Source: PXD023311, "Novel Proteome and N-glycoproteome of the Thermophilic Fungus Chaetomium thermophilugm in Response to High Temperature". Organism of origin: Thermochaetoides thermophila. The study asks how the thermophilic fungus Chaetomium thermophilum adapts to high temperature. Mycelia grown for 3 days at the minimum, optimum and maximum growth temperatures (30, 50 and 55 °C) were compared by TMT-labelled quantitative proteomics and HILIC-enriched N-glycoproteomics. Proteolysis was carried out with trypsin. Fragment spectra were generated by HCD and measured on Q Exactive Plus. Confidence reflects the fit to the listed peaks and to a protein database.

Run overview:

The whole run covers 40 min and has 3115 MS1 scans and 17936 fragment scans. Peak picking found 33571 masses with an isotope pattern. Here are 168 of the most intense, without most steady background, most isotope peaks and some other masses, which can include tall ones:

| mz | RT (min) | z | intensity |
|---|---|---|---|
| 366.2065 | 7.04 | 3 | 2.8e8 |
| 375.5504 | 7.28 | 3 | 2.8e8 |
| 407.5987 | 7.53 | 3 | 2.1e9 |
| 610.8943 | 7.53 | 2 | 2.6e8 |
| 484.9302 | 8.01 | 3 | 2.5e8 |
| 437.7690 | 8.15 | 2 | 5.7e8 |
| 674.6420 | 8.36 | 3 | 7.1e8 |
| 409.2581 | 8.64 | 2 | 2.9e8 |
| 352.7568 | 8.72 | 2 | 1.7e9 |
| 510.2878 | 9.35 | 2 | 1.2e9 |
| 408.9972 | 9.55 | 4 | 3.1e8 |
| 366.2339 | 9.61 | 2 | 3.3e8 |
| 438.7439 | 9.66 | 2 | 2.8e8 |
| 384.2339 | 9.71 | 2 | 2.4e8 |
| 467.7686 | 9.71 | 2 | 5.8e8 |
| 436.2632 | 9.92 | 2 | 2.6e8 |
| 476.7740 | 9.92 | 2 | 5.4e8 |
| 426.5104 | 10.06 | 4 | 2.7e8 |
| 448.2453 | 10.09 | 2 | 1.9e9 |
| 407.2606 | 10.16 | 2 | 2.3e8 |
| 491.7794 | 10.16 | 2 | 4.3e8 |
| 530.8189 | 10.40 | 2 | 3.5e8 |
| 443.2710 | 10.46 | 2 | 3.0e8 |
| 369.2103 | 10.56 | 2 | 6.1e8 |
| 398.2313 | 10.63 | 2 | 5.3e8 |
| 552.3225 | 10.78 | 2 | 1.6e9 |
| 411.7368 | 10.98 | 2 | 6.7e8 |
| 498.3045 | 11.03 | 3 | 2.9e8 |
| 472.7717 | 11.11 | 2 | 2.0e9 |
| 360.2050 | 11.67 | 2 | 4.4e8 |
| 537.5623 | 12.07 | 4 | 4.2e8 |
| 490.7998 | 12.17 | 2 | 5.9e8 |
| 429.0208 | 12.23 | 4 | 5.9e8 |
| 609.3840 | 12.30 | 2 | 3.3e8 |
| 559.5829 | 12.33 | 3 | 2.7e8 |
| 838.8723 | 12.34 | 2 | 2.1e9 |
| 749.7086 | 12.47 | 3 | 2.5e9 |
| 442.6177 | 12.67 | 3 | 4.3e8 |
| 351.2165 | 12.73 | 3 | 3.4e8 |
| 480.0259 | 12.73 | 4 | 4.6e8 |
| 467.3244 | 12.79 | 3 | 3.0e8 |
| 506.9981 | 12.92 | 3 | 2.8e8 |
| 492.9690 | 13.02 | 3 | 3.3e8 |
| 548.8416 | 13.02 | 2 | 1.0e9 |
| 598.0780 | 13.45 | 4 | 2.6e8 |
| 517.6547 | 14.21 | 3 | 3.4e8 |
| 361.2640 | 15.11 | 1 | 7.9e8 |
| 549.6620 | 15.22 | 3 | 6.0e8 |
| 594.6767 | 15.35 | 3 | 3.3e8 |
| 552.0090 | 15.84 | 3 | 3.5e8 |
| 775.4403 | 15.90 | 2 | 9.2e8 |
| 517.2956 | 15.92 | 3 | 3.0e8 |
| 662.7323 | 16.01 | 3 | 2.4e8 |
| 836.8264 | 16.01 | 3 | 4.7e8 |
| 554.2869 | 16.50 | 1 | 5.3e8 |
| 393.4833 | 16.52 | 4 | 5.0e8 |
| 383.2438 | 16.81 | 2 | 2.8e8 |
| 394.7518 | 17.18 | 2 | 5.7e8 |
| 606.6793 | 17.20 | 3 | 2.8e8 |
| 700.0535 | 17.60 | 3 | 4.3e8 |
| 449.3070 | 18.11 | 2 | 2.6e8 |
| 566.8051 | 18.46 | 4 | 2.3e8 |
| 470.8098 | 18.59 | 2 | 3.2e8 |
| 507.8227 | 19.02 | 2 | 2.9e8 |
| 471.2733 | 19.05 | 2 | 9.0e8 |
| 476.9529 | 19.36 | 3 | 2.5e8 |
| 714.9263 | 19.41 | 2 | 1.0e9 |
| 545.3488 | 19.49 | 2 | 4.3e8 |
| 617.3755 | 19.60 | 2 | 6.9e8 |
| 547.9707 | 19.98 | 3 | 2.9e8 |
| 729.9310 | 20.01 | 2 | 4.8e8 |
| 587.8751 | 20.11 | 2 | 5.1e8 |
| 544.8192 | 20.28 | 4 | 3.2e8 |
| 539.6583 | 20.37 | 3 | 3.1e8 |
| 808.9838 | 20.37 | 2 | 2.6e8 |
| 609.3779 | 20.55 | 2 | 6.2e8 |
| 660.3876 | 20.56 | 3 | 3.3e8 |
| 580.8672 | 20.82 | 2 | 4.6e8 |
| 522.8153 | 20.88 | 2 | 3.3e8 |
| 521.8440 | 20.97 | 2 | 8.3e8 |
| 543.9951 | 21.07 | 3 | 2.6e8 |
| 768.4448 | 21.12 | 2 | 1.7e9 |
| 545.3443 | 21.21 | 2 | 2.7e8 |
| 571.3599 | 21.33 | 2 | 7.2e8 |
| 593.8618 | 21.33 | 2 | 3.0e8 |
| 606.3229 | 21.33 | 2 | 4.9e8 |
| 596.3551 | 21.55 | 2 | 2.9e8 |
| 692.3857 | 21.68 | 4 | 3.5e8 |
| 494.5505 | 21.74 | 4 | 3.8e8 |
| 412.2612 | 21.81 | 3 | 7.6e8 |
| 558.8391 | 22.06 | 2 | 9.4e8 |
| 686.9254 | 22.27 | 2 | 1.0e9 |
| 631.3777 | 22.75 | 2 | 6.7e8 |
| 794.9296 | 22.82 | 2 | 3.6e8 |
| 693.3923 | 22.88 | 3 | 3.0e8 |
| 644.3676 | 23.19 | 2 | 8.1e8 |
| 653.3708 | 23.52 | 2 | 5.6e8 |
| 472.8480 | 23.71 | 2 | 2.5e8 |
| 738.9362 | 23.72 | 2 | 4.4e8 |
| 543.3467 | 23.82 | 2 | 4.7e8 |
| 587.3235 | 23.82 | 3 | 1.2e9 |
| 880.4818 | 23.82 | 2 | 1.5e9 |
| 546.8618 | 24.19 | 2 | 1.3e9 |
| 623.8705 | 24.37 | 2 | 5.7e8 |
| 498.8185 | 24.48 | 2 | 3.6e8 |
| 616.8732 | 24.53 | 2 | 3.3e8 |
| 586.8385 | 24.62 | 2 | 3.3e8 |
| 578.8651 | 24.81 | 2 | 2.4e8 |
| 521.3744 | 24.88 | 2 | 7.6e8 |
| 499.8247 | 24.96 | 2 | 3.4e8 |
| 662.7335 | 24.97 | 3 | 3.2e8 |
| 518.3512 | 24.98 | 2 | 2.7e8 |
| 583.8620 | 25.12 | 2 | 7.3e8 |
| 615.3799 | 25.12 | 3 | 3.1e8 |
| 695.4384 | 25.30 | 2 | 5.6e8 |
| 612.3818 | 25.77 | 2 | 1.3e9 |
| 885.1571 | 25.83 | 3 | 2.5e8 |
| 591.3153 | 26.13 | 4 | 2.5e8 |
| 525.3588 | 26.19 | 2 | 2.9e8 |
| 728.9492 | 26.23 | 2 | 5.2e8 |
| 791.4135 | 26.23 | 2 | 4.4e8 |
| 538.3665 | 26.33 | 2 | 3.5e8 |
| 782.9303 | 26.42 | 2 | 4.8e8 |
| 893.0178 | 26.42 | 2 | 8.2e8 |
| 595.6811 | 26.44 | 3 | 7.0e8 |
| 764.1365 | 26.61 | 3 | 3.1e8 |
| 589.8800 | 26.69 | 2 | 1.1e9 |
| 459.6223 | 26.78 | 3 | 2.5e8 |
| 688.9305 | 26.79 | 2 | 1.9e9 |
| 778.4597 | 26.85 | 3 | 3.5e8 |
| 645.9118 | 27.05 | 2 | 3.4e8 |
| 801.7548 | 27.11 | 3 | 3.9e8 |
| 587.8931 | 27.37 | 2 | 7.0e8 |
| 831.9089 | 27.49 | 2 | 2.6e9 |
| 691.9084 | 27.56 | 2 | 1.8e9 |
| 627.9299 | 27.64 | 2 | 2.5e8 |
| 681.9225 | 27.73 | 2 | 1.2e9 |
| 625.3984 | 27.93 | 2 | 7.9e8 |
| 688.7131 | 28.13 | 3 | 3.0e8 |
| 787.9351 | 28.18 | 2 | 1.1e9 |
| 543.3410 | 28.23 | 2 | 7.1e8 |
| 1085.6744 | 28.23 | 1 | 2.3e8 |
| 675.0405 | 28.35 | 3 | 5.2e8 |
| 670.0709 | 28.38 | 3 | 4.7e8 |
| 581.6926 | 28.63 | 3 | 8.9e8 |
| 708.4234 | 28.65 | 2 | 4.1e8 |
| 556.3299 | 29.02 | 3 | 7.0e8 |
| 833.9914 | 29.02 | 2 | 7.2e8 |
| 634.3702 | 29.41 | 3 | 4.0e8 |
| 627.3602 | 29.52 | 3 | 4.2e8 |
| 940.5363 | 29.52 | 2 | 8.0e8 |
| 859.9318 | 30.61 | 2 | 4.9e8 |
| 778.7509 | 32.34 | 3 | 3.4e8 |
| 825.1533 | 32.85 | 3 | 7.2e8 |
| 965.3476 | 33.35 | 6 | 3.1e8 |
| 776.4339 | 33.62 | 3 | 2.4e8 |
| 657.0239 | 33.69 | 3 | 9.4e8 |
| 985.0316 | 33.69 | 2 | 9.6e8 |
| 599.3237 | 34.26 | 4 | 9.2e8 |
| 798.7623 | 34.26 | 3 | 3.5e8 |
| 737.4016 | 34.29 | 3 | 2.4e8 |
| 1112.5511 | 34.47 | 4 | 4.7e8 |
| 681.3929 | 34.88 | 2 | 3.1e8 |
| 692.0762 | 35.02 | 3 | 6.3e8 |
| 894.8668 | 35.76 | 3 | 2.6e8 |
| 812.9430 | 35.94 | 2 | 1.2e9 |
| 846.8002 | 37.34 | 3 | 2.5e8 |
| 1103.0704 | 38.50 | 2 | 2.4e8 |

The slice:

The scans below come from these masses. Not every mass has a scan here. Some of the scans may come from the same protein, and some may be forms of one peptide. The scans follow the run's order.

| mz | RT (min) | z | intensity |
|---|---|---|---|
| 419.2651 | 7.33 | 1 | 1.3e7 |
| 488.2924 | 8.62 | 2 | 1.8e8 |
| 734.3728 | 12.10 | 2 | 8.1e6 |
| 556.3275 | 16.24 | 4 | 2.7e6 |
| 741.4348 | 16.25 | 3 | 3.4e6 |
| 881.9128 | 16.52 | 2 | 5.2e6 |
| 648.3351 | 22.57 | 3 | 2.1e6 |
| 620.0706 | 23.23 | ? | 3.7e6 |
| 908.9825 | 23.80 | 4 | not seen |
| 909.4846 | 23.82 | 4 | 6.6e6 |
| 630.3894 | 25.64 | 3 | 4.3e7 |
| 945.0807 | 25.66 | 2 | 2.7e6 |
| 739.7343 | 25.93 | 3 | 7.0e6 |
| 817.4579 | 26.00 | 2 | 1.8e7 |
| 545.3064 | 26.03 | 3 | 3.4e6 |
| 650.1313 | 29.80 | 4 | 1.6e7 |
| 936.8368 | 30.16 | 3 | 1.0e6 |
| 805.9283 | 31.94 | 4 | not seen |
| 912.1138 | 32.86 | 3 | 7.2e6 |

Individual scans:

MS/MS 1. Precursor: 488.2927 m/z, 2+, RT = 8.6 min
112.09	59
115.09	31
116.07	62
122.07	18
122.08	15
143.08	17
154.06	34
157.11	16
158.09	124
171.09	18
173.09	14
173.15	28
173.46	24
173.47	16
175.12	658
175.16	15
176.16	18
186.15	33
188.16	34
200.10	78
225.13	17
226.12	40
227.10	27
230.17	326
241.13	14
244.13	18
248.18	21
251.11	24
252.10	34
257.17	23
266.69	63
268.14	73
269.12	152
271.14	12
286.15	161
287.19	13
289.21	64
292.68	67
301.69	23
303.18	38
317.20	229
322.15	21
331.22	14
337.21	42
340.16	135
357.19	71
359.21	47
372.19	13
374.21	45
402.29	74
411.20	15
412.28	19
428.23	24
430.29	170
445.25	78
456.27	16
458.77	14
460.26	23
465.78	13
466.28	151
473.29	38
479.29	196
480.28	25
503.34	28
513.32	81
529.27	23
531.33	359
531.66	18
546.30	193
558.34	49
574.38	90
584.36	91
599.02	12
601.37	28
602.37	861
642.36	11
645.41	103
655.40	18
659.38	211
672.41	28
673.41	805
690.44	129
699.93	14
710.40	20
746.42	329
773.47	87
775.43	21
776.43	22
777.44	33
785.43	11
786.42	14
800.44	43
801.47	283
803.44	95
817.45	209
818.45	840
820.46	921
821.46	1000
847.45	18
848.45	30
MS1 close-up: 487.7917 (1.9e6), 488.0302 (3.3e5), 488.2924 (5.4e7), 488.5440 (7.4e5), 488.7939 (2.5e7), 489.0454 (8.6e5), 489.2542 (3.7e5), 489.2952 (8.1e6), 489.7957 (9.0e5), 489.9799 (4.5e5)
What it could be:
* (+229.16)-SITAAQR (confidence 99%)
Matched peaks: 112.09 is Imm-R-NH3, 115.09 is int. AA-CO, 143.08 is int. AA, 157.11 is y1-H2O, 158.09 is y1-NH3, 173.09 is int. TA, 175.12 is y1, 200.10 is int. AQ, 226.12 is int. TAA-H2O, 230.17 is tag ion, 244.13 is int. TAA, 271.14 is int. AAQ, 286.15 is y2-NH3, 289.21 is a1, 303.18 is y2, 317.20 is b1, 357.19 is y3-NH3, 372.19 is int. TAAQ, 374.21 is y3, 402.29 is a2, 412.28 is b2-H2O, 428.23 is y4-NH3, 430.29 is b2, 445.25 is y4, 479.29 is precursor-H2O^2, 503.34 is a3, 513.32 is b3-H2O, 529.27 is y5-NH3, 531.33 is b3, 546.30 is y5, 574.38 is a4, 584.36 is b4-H2O, 602.37 is b4, 642.36 is y6-NH3, 645.41 is a5, 655.40 is b5-H2O, 659.38 is y6, 673.41 is b5, 773.47 is a6, 801.47 is b6

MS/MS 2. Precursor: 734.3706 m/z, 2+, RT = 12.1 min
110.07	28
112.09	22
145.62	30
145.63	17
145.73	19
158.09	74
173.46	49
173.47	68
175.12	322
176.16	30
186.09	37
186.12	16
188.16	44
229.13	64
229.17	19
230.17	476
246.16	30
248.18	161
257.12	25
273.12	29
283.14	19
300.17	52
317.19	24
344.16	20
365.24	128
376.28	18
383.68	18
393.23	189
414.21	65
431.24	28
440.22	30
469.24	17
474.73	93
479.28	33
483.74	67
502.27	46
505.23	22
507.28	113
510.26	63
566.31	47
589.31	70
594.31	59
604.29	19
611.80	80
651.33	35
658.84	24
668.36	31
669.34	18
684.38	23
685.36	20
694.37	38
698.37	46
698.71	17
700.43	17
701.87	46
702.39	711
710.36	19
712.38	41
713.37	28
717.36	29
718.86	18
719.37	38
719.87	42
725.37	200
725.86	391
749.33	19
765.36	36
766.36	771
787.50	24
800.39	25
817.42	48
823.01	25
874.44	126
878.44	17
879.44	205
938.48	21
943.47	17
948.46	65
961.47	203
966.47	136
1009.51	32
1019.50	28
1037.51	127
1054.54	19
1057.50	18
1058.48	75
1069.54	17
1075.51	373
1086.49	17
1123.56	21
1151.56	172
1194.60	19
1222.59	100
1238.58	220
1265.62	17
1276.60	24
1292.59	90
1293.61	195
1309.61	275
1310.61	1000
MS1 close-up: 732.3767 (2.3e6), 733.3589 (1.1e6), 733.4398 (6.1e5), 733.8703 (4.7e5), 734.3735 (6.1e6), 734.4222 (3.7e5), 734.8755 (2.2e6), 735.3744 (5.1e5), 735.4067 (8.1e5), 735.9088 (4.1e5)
What it could be:
* (+229.16)-YNSGDISANAAR (confidence 99%)
Matched peaks: 112.09 is Imm-R-NH3, 158.09 is y1-NH3, 175.12 is y1, 186.09 is int. AN, 229.13 is y2-NH3, 230.17 is tag ion, 246.16 is y2, 257.12 is int. ANA, 273.12 is int. SAN, 300.17 is y3-NH3, 317.19 is y3, 344.16 is int. SANA, 365.24 is a1, 393.23 is b1, 414.21 is y4-NH3, 431.24 is y4, 479.28 is a2, 502.27 is y5, 507.28 is b2, 566.31 is a3, 589.31 is y6, 594.31 is b3, 651.33 is b4, 684.38 is y7-H2O, 685.36 is y7-NH3, 702.39 is y7, 725.37 is precursor-H2O^2, 725.86 is precursor-NH3^2, 749.33 is b5-NH3, 766.36 is b5, 800.39 is y8-NH3, 817.42 is y8, 874.44 is y9, 879.44 is b6, 938.48 is a7, 943.47 is y10-H2O, 948.46 is b7-H2O, 961.47 is y10, 966.47 is b7, 1009.51 is a8, 1019.50 is b8-H2O, 1037.51 is b8, 1057.50 is y11-H2O, 1058.48 is y11-NH3, 1075.51 is y11, 1123.56 is a9, 1151.56 is b9, 1194.60 is a10, 1222.59 is b10, 1276.60 is b11-NH3

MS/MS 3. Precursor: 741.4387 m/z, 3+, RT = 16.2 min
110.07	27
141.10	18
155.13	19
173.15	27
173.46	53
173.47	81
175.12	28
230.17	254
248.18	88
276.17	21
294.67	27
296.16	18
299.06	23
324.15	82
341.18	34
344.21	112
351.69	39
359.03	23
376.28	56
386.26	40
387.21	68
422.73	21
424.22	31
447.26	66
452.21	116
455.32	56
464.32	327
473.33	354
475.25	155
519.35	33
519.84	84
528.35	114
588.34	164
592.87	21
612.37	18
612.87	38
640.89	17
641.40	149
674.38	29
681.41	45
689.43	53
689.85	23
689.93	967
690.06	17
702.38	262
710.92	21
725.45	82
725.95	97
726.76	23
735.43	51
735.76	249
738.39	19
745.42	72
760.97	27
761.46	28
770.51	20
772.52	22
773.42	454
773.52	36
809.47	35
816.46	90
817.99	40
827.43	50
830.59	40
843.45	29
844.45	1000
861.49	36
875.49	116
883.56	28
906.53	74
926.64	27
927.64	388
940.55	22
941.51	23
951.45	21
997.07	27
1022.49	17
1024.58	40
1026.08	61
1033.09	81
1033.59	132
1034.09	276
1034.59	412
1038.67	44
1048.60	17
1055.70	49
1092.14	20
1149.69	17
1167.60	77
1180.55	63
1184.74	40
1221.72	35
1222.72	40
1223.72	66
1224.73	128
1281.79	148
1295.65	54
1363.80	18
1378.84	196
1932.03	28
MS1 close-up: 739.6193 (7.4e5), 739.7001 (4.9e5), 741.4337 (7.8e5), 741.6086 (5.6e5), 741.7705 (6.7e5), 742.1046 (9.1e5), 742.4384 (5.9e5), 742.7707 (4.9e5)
What it could be:
* (+229.16)-NMLNAAPPEQPK(+229.16)PK(+229.16) (confidence 90%)
Matched peaks: 230.17 is tag ion, 324.15 is int. PPE, 344.21 is b1, 376.28 is y1, 447.26 is a2, 452.21 is int. PPEQ, 455.32 is y2-H2O, 464.32 is y4^2, 473.33 is y2, 475.25 is b2, 519.84 is y5-NH3^2, 528.35 is y5^2, 588.34 is b3, 592.87 is y6^2, 641.40 is y7^2, 674.38 is a4, 681.41 is y8-NH3^2, 689.93 is y8^2, 702.38 is b4, 725.45 is y9^2, 725.95 is y9^2+i, 735.43 is precursor-H2O^3, 735.76 is precursor-NH3^3, 745.42 is a5, 760.97 is y10^2, 761.46 is y10^2+i, 773.42 is b5, 809.47 is y11-NH3^2, 816.46 is a6, 817.99 is y11^2, 827.43 is b6-NH3, 830.59 is y3, 844.45 is b6, 875.49 is b12^2, 906.53 is int. PPEQPK(+229.16), 927.64 is y4, 941.51 is b7, 1038.67 is y5-NH3, 1055.70 is y5, 1167.60 is b9, 1184.74 is y6, 1281.79 is y7, 1295.65 is b10, 1378.84 is y8

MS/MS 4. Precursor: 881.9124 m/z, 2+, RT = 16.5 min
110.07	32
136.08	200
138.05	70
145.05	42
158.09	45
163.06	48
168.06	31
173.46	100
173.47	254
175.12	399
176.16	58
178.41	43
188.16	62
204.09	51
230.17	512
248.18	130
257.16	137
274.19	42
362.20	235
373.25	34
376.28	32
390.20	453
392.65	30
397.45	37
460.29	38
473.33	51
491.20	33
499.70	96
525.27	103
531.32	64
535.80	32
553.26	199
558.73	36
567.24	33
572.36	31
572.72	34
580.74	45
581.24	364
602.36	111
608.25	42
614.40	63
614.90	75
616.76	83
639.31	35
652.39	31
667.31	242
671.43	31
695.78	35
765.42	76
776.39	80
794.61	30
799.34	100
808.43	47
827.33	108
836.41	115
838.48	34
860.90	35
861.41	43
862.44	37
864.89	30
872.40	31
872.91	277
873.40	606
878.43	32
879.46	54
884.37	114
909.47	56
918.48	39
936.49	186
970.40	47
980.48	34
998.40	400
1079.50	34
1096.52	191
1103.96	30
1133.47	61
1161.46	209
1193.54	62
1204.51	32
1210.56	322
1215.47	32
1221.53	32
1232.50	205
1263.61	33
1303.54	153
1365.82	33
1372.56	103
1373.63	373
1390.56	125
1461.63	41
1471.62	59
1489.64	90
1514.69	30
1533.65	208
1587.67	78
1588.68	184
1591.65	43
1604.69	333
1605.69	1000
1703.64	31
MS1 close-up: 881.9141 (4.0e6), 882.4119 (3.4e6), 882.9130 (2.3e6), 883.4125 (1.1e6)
What it could be:
* (+229.16)-C(+57.02)YNC(+57.02)GNYAASVVR (confidence 99%)
Matched peaks: 136.08 is Imm-Y, 158.09 is y1-NH3, 175.12 is y1, 230.17 is tag ion, 257.16 is y2-NH3, 274.19 is y2, 362.20 is a1, 373.25 is y3, 390.20 is b1, 460.29 is y4, 525.27 is a2, 531.32 is y5, 553.26 is b2, 602.36 is y6, 639.31 is a3, 667.31 is b3, 765.42 is y7, 799.34 is a4, 827.33 is b4, 862.44 is y8-NH3, 872.91 is precursor-H2O^2, 873.40 is precursor-NH3^2, 879.46 is y8, 884.37 is b5, 918.48 is y9-H2O, 936.49 is y9, 970.40 is a6, 998.40 is b6, 1079.50 is y10-NH3, 1096.52 is y10, 1133.47 is a7, 1161.46 is b7, 1193.54 is y11-NH3, 1204.51 is a8, 1210.56 is y11, 1215.47 is b8-NH3, 1232.50 is b8, 1303.54 is b9, 1372.56 is b10-H2O, 1373.63 is y12, 1390.56 is b10, 1471.62 is b11-H2O, 1489.64 is b11

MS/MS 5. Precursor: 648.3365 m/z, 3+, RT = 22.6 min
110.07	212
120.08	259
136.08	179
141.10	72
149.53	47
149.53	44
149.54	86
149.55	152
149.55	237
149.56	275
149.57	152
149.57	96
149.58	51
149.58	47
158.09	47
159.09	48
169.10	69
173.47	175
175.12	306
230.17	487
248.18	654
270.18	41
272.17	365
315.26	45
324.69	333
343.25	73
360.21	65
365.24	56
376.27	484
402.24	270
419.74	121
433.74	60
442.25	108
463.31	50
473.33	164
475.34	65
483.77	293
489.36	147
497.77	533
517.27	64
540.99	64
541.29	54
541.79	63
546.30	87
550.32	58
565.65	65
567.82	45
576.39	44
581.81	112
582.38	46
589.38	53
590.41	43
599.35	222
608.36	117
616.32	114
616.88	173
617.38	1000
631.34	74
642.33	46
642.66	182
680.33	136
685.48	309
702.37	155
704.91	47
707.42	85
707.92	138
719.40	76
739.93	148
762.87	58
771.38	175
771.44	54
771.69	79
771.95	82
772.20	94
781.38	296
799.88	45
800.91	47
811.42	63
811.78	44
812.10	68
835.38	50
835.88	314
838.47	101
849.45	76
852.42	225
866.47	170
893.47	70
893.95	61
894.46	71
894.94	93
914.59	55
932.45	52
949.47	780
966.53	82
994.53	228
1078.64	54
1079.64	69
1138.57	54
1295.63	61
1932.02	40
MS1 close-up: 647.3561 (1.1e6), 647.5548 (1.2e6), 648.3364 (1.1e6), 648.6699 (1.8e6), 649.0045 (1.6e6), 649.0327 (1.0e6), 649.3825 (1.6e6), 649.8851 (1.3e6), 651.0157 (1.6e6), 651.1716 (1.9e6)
What it could be:
* (+229.16)-RFN(+0.98)AFQPATYDLNR (confidence 95%)
Matched peaks: 120.08 is Imm-F, 136.08 is Imm-Y, 158.09 is y1-NH3, 175.12 is y1, 230.17 is tag ion, 324.69 is b3^2, 360.21 is b4^2, 402.24 is y3, 433.74 is b5^2, 497.77 is b6^2, 517.27 is y4, 546.30 is b7^2, 581.81 is b8^2, 631.34 is b3-NH3, 642.33 is precursor-H2O^3, 642.66 is precursor-NH3^3, 680.33 is y5, 702.37 is b4-NH3, 719.40 is b4, 762.87 is b11-NH3^2, 771.38 is b11^2, 781.38 is y6, 838.47 is a5, 849.45 is b5-NH3, 852.42 is y7, 866.47 is b5, 932.45 is y8-NH3, 949.47 is y8, 966.53 is a6, 994.53 is b6, 1295.63 is y11

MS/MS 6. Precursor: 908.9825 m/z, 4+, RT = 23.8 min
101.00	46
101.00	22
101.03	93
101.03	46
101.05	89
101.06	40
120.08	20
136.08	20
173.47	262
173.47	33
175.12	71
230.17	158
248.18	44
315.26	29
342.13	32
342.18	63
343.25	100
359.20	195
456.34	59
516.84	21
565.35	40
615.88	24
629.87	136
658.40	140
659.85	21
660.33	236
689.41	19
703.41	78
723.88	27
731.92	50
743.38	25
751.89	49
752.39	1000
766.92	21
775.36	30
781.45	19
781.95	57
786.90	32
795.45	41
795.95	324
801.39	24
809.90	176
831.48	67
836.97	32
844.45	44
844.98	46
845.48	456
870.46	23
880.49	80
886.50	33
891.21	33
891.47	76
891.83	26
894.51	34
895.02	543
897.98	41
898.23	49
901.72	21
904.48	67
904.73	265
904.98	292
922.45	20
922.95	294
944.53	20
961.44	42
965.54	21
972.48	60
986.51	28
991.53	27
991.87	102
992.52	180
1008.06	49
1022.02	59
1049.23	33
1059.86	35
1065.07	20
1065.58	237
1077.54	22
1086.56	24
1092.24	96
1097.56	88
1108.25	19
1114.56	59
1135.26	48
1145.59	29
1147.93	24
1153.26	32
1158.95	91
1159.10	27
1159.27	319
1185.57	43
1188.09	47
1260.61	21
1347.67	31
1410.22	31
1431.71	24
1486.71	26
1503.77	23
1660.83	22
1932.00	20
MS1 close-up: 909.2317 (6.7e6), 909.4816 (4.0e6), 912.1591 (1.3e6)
What it could be:
* (+229.16)-IISDK(+229.16)NEFGQVVPEN(+0.98)GQK(+229.16)WDATEPSR (confidence 99%)
Matched peaks: 120.08 is Imm-F, 175.12 is y1, 230.17 is tag ion, 315.26 is a1, 342.13 is int. PEN(+0.98), 342.18 is y3-NH3, 343.25 is b1, 359.20 is y3, 456.34 is b2, 565.35 is b6^2, 629.87 is b7^2, 658.40 is b4, 659.85 is y9^2, 660.33 is y6, 703.41 is b8^2, 723.88 is y10^2, 731.92 is b9^2, 752.39 is y11^2, 775.36 is y7, 795.95 is b10^2, 801.39 is y12-NH3^2, 809.90 is y12^2, 836.97 is b11-NH3^2, 845.48 is b11^2, 886.50 is b12-NH3^2, 895.02 is b12^2, 904.48 is precursor-H2O^4, 904.73 is precursor-NH3^4, 904.98 is precursor-NH3^4+i, 922.95 is y14^2, 961.44 is y8, 972.48 is y15^2, 991.87 is b20^3, 1008.06 is b14^2, 1022.02 is y16^2, 1049.23 is b22^3, 1059.86 is y24^3, 1065.58 is b15^2, 1077.54 is y17-NH3^2, 1092.24 is b23^3, 1097.56 is y25^3, 1114.56 is y18^2, 1188.09 is y19^2, 1503.77 is y11

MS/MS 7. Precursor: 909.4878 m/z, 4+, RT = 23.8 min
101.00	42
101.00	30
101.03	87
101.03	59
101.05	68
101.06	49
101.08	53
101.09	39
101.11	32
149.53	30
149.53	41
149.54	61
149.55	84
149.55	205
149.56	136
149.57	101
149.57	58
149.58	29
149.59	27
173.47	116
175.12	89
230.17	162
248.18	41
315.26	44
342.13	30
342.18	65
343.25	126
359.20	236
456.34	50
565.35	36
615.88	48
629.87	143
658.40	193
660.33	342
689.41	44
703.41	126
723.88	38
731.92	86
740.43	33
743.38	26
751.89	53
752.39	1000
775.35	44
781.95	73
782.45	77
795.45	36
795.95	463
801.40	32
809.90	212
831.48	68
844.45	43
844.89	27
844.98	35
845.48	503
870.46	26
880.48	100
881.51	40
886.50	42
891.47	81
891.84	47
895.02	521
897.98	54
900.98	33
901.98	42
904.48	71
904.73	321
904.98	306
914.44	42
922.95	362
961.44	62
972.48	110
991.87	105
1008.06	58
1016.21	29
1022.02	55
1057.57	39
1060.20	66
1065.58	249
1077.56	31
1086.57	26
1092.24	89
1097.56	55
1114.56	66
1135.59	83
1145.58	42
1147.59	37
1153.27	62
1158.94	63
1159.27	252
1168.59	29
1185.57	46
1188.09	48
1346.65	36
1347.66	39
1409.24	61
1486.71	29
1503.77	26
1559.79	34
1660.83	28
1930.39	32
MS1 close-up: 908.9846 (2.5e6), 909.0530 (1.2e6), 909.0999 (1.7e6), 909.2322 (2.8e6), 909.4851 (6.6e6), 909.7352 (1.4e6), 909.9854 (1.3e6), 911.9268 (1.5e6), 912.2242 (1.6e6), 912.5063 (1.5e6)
What it could be:
* (+229.16)-IISDK(+229.16)NEFGQVVPEN(+0.98)GQK(+229.16)WDATEPSR via the M+2 peak (confidence 90%)
Matched peaks: 175.12 is y1, 230.17 is tag ion, 315.26 is a1, 342.13 is int. PEN(+0.98), 342.18 is y3-NH3, 343.25 is b1, 359.20 is y3, 456.34 is b2, 565.35 is b6^2, 629.87 is b7^2, 658.40 is b4, 660.33 is y6, 703.41 is b8^2, 723.88 is y10^2, 731.92 is b9^2, 752.39 is y11^2, 775.35 is y7, 795.95 is b10^2, 801.40 is y12-NH3^2, 809.90 is y12^2, 845.48 is b11^2, 886.50 is b12-NH3^2, 895.02 is b12^2, 904.48 is precursor-H2O^4, 904.73 is precursor-NH3^4, 904.98 is precursor-NH3^4+i, 914.44 is y14-NH3^2, 922.95 is y14^2, 961.44 is y8, 972.48 is y15^2, 991.87 is b20^3, 1008.06 is b14^2, 1022.02 is y16^2, 1065.58 is b15^2, 1092.24 is b23^3, 1097.56 is y25^3, 1114.56 is y18^2, 1188.09 is y19^2, 1503.77 is y11

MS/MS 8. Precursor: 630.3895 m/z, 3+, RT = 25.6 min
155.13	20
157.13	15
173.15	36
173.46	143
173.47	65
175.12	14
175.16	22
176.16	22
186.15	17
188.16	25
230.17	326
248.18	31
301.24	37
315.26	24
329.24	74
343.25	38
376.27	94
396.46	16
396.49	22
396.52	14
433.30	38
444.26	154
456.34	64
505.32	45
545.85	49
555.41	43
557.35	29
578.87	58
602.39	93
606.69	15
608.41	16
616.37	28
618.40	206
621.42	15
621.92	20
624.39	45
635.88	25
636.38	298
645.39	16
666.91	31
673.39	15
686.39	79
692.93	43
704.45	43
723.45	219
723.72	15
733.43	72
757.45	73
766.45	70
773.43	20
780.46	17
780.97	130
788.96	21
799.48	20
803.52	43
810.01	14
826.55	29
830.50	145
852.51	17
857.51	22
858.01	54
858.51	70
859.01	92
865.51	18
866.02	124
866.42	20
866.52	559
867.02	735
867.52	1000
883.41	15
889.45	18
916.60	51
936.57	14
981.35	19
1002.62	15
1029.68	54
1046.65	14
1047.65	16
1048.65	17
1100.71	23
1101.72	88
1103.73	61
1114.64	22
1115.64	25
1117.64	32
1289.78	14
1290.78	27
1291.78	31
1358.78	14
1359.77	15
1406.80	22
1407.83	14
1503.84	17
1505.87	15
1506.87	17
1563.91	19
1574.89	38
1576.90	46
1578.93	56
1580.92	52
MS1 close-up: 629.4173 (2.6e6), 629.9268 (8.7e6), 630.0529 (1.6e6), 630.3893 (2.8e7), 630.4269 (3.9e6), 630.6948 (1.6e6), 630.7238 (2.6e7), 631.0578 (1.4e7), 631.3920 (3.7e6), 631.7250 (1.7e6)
What it could be:
* (+229.16)-VDLELK(+229.16)DLEK(+229.16) (confidence 99%)
Matched peaks: 230.17 is tag ion, 301.24 is a1, 329.24 is b1, 376.27 is y1, 444.26 is b2, 505.32 is y2, 545.85 is y5^2, 557.35 is b3, 578.87 is b6^2, 602.39 is y6^2, 618.40 is y3, 624.39 is precursor-H2O^3, 636.38 is b7^2, 666.91 is y7^2, 686.39 is b4, 692.93 is b8^2, 723.45 is y8^2, 733.43 is y4, 757.45 is b9^2, 780.97 is y9^2, 799.48 is b5

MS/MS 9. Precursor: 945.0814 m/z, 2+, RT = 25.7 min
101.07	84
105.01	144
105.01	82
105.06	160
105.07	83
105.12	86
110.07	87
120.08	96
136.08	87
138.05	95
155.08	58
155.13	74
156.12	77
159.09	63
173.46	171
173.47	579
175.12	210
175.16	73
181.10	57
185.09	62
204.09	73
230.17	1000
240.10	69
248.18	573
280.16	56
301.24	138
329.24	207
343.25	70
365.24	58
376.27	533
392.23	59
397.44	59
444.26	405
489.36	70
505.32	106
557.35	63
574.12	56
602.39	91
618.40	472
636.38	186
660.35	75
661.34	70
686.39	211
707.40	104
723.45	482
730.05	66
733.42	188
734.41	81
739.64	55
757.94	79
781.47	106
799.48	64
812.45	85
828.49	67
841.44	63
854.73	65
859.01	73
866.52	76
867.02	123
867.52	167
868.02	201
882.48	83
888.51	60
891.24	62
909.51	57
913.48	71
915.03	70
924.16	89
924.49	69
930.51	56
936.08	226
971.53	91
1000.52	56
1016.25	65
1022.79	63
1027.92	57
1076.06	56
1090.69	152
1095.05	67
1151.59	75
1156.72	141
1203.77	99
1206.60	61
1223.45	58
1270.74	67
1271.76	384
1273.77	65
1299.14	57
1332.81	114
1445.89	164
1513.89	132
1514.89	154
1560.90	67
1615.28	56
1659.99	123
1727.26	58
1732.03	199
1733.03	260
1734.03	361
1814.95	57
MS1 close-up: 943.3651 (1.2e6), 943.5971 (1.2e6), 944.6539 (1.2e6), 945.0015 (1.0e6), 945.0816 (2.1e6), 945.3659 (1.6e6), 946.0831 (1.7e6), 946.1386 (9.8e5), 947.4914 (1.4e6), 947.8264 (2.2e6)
The same neutral mass as scan 8, at another charge and at about the same time. Recurring here: scan 8's b5, b7^2, y1, y2, y3, y4, y6^2 and y8^2.
What it could be:
* (+229.16)-VDLELK(+229.16)DLEK(+229.16) (confidence 99%)
Matched peaks: 230.17 is tag ion, 301.24 is a1, 329.24 is b1, 376.27 is y1, 444.26 is b2, 505.32 is y2, 557.35 is b3, 602.39 is y6^2, 618.40 is y3, 636.38 is b7^2, 686.39 is b4, 723.45 is y8^2, 733.42 is y4, 781.47 is b5-H2O, 799.48 is b5, 936.08 is precursor-H2O^2, 1090.69 is y5, 1156.72 is b6, 1203.77 is y6, 1271.76 is b7, 1332.81 is y7, 1445.89 is y8, 1513.89 is b9, 1514.89 is b9+i, 1560.90 is y9

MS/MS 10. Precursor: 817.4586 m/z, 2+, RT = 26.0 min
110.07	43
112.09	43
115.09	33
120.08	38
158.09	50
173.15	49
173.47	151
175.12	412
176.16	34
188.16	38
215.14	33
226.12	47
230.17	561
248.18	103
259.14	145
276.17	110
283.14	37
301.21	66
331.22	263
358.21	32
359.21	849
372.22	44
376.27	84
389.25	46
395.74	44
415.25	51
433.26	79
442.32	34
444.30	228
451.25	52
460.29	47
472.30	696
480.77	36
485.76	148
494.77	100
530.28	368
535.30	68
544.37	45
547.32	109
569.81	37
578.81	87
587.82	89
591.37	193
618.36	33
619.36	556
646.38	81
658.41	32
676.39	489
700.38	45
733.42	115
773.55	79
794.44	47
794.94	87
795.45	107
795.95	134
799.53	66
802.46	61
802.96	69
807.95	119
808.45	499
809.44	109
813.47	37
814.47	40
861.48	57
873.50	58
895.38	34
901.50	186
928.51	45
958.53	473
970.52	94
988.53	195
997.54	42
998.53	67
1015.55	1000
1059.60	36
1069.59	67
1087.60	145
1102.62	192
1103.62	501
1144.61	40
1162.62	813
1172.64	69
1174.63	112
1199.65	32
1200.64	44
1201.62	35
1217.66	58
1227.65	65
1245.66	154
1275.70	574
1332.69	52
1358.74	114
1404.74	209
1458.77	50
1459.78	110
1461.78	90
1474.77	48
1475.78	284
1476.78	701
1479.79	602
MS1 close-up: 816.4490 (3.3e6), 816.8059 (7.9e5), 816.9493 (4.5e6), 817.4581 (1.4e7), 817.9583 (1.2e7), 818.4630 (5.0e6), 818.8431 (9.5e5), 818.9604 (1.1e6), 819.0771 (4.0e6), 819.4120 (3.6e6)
What it could be:
* (+229.16)-ELFGPQSVSAITR (confidence 99%)
Matched peaks: 112.09 is Imm-R-NH3, 120.08 is Imm-F, 158.09 is y1-NH3, 175.12 is y1, 215.14 is int. IT, 226.12 is int. PQ, 230.17 is tag ion, 259.14 is y2-NH3, 276.17 is y2, 283.14 is int. GPQ, 331.22 is a1, 358.21 is y7-H2O^2, 359.21 is b1, 372.22 is y3-NH3, 389.25 is y3, 444.30 is a2, 460.29 is y4, 472.30 is b2, 547.32 is y5, 591.37 is a3, 619.36 is b3, 646.38 is y6, 676.39 is b4, 733.42 is y7, 808.45 is precursor-H2O^2, 861.48 is y8, 873.50 is a6, 901.50 is b6, 958.53 is y9, 970.52 is b7-H2O, 988.53 is b7, 997.54 is y10-H2O, 1015.55 is y10, 1059.60 is a8, 1069.59 is b8-H2O, 1087.60 is b8, 1144.61 is y11-H2O, 1162.62 is y11, 1174.63 is b9, 1227.65 is b10-H2O, 1245.66 is b10, 1275.70 is y12, 1358.74 is b11

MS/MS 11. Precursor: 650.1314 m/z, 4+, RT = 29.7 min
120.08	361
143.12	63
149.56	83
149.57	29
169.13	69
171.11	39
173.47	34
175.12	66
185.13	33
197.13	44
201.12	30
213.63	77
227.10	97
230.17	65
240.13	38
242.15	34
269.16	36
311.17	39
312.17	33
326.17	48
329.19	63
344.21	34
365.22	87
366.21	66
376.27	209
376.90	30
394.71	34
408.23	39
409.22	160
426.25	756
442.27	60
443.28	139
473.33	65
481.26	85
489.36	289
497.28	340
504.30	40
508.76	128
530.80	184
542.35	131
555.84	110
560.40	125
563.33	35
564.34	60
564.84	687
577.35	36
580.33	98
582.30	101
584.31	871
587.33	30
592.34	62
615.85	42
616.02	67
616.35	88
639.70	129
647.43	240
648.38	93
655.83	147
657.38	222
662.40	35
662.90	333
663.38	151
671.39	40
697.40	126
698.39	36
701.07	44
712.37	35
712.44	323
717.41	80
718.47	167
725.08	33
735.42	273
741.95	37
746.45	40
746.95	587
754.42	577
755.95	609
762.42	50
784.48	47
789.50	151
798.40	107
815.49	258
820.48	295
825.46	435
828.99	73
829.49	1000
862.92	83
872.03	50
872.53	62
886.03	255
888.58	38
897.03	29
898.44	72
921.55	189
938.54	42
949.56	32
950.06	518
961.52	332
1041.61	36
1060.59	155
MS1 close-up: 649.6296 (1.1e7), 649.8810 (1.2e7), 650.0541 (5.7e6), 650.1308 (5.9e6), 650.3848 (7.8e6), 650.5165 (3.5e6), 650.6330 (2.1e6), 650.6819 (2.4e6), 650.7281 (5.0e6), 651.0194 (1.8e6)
What it could be:
* (+229.16)-NVVN(+0.98)GGK(+229.16)PVVSFIAGISAPPGR via the M+2 peak (confidence 90%)
Matched peaks: 120.08 is Imm-F, 143.12 is int. GI-CO, 169.13 is int. PV-CO, 171.11 is int. GI, 175.12 is y1, 185.13 is int. IA, 197.13 is int. PV, 201.12 is int. IS, 213.63 is y4^2, 230.17 is tag ion, 242.15 is int. IAG, 312.17 is y3-NH3, 329.19 is y3, 344.21 is b1, 408.23 is y4-H2O, 409.22 is y4-NH3, 426.25 is y4, 443.28 is b2, 497.28 is y5, 542.35 is b3, 555.84 is b7-H2O^2, 564.84 is b7^2, 584.31 is y6, 587.33 is int. N(+0.98)GGK(+229.16), 657.38 is b4, 662.90 is b9^2, 697.40 is y7, 712.44 is b10^2, 746.95 is b11-H2O^2, 754.42 is y8, 755.95 is b11^2, 820.48 is b12-H2O^2, 825.46 is y9, 829.49 is b12^2, 886.03 is b13^2, 921.55 is b14^2, 938.54 is y10, 950.06 is b15^2, 1041.61 is b17-NH3^2

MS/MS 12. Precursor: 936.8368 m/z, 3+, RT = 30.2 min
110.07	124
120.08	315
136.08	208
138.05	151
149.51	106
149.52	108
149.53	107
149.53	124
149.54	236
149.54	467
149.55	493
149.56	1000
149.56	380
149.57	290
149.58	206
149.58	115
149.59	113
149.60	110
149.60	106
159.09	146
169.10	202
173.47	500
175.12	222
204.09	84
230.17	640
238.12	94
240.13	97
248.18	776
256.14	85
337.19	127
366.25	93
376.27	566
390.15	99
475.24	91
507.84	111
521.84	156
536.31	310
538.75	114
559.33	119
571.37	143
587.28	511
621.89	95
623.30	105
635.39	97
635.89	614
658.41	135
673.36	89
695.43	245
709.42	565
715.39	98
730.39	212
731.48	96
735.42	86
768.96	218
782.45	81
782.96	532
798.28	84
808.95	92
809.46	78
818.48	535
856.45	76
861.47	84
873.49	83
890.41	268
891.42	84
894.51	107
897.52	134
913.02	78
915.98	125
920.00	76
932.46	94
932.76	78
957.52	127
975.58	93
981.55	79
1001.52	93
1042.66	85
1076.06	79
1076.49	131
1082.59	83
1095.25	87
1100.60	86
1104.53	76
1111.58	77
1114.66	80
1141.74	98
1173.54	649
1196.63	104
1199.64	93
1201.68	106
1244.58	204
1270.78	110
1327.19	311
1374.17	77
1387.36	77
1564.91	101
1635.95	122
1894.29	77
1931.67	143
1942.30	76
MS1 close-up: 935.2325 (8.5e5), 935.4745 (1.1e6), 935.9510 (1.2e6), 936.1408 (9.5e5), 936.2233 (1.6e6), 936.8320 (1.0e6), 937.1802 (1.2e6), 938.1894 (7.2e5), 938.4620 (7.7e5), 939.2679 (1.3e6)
What it could be:
* (+229.16)-SGK(+229.16)PTLVEFFAPWC(+57.02)GHC(+57.02)K(+229.16) (confidence 99%)
Matched peaks: 110.07 is Imm-H, 120.08 is Imm-F, 159.09 is Imm-W, 230.17 is tag ion, 337.19 is y3^2, 366.25 is b3^2, 376.27 is y1, 521.84 is b6^2, 536.31 is y2, 538.75 is y6^2, 571.37 is b7^2, 587.28 is y7^2, 635.89 is b8^2, 673.36 is y3, 709.42 is b9^2, 730.39 is y4, 731.48 is b3, 782.96 is b10^2, 798.28 is int. PWC(+57.02)GHC(+57.02), 818.48 is b11^2, 890.41 is y5, 1042.66 is b6, 1076.49 is y6, 1141.74 is b7, 1173.54 is y7, 1244.58 is y8, 1270.78 is b8, 1564.91 is b10, 1635.95 is b11

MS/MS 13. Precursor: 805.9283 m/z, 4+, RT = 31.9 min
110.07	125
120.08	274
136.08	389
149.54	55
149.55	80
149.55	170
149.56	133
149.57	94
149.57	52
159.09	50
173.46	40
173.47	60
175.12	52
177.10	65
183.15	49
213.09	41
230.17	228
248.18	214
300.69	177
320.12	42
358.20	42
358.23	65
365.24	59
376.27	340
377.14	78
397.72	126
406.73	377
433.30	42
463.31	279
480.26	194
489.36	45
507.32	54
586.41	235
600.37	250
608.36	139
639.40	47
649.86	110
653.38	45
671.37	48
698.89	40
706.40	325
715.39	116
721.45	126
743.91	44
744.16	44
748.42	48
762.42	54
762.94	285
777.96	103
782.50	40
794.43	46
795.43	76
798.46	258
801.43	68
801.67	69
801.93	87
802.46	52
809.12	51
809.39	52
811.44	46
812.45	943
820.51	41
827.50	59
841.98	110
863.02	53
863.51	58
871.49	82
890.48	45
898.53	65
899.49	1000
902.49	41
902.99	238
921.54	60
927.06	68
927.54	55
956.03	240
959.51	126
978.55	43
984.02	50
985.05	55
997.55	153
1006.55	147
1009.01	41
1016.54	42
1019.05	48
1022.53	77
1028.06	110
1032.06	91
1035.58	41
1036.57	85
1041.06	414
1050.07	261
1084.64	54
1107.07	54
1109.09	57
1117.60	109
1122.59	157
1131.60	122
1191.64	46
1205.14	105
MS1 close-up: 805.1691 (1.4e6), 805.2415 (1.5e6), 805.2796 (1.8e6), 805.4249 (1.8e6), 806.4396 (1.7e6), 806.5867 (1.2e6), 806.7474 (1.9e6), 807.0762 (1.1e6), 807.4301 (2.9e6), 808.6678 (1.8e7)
What it could be:
* (+229.16)-QFGGLRPPSELIASDLTSYFPDHSK(+229.16) (confidence 99%)
Matched peaks: 110.07 is Imm-H, 120.08 is Imm-F, 136.08 is Imm-Y, 213.09 is int. PD, 230.17 is tag ion, 300.69 is y3^2, 358.20 is y4^2, 358.23 is b1, 376.27 is y1, 397.72 is y5-H2O^2, 406.73 is y5^2, 463.31 is y2, 480.26 is y6^2, 600.37 is y3, 649.86 is b10^2, 706.40 is b11^2, 715.39 is y4, 762.94 is b12^2, 794.43 is y5-H2O, 798.46 is b13^2, 801.43 is precursor-H2O^4, 801.67 is precursor-NH3^4, 801.93 is precursor-NH3^4+i, 812.45 is y5, 841.98 is b14^2, 871.49 is b6-NH3, 890.48 is b15-H2O^2, 899.49 is b15^2, 956.03 is b16^2, 959.51 is y6, 997.55 is b17-H2O^2, 1006.55 is b17^2, 1041.06 is b18-H2O^2, 1050.07 is b18^2, 1131.60 is b19^2, 1205.14 is b20^2

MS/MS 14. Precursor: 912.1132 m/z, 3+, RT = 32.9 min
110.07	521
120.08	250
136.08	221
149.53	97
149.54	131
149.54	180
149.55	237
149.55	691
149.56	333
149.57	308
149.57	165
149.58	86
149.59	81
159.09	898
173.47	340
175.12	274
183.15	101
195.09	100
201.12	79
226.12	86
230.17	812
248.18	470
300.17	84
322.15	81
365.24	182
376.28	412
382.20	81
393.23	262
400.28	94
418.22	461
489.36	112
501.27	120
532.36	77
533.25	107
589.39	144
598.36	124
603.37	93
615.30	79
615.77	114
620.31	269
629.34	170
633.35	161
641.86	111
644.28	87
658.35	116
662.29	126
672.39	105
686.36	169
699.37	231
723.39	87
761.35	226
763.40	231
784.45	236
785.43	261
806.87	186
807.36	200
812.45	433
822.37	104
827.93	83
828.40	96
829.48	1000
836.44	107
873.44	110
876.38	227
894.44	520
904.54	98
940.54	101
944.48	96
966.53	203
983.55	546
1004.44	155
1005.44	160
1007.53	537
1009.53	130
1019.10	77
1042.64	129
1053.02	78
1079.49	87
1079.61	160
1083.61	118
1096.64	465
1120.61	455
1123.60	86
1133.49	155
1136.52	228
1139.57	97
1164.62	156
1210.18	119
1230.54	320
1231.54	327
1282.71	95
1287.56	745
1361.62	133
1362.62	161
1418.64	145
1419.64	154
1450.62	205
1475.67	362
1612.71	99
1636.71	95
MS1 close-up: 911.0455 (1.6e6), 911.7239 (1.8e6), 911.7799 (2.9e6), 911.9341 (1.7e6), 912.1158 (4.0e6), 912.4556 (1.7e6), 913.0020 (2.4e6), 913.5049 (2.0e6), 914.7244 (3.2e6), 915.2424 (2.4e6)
What it could be:
* (+229.16)-YPLC(+57.02)MLIHGGPQGAWSDAWSTR via the M+2 peak (confidence 99%)
Matched peaks: 110.07 is Imm-H, 136.08 is Imm-Y, 159.09 is Imm-W, 175.12 is y1, 230.17 is tag ion, 365.24 is a1, 393.23 is b1, 603.37 is b3, 615.30 is int. PLC(+57.02)ML, 620.31 is y5, 629.34 is b8^2, 686.36 is b10^2, 763.40 is b4, 806.87 is y15^2, 807.36 is y15^2+i, 822.37 is y7, 894.44 is b5, 1007.53 is b6, 1079.49 is y9, 1120.61 is b7, 1136.52 is y10, 1361.62 is y12, 1362.62 is y12+i, 1418.64 is y13, 1419.64 is y13+i, 1475.67 is y14, 1612.71 is y15

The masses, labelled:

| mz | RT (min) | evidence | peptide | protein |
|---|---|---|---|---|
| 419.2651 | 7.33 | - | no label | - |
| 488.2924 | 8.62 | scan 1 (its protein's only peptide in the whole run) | (+229.16)-SITAAQR | ATP synthase F(0) complex subunit e, mitochondrial (G0SCF0) (rests on one peptide) |
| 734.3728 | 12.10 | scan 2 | (+229.16)-YNSGDISANAAR | Beta-xylanase (G0SBF1) |
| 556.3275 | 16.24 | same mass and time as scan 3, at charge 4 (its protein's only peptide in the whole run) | (+229.16)-NMLNAAPPEQPK(+229.16)PK(+229.16) | EFM5 (rests on one peptide) |
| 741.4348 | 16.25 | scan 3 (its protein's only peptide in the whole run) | (+229.16)-NMLNAAPPEQPK(+229.16)PK(+229.16) | EFM5 (rests on one peptide) |
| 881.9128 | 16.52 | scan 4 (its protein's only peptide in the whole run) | (+229.16)-C(+57.02)YNC(+57.02)GNYAASVVR | Rhodopsin family protein (G0SD00) (rests on one peptide) |
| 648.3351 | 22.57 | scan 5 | (+229.16)-RFN(+0.98)AFQPATYDLNR | ATP synthase subunit d, mitochondrial (G0S1Q8) |
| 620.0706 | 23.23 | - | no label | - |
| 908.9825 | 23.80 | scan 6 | (+229.16)-IISDK(+229.16)NEFGQVVPEN(+0.98)GQK(+229.16)WDATEPSR | Beta-xylanase (G0SBF1) |
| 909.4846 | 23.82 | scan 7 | (+229.16)-IISDK(+229.16)NEFGQVVPEN(+0.98)GQK(+229.16)WDATEPSR via the M+2 peak | Beta-xylanase (G0SBF1) |
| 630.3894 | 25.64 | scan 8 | (+229.16)-VDLELK(+229.16)DLEK(+229.16) | ATP synthase subunit d, mitochondrial (G0S1Q8) |
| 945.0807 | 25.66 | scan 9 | (+229.16)-VDLELK(+229.16)DLEK(+229.16) | ATP synthase subunit d, mitochondrial (G0S1Q8) |
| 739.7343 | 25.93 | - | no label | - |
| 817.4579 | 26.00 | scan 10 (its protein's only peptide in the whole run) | (+229.16)-ELFGPQSVSAITR | Pre-mRNA-processing factor 39 (G0SBM8) (rests on one peptide) |
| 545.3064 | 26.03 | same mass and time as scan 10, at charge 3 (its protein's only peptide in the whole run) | (+229.16)-ELFGPQSVSAITR | Pre-mRNA-processing factor 39 (G0SBM8) (rests on one peptide) |
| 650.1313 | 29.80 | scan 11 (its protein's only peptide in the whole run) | (+229.16)-NVVN(+0.98)GGK(+229.16)PVVSFIAGISAPPGR via the M+2 peak | Succinate--CoA ligase [ADP-forming] subunit alpha, mitochondrial (G0SH58) (rests on one peptide) |
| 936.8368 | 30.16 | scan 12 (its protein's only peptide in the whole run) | (+229.16)-SGK(+229.16)PTLVEFFAPWC(+57.02)GHC(+57.02)K(+229.16) | protein disulfide-isomerase (G0SGB6) (rests on one peptide) |
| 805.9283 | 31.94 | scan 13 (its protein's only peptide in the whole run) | (+229.16)-QFGGLRPPSELIASDLTSYFPDHSK(+229.16) | mitogen-activated protein kinase (G0S4H6) (rests on one peptide) |
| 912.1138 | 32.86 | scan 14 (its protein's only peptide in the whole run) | (+229.16)-YPLC(+57.02)MLIHGGPQGAWSDAWSTR via the M+2 peak | Chromatin modification-related protein EAF6 (G0SCB7) (rests on one peptide) |

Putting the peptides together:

- Scans 2, 6 and 7: 2 peptides of Beta-xylanase (CTHT_0050050, G0SBF1, Chaetomium thermophilum). These scans cover residues 51-76 and 81-92 of its 628 residues.
- Scans 5, 8 and 9: 2 peptides of ATP synthase subunit d, mitochondrial (CTHT_0014470, G0S1Q8, Chaetomium thermophilum). These scans cover residues 74-87 and 110-119 of its 173 residues.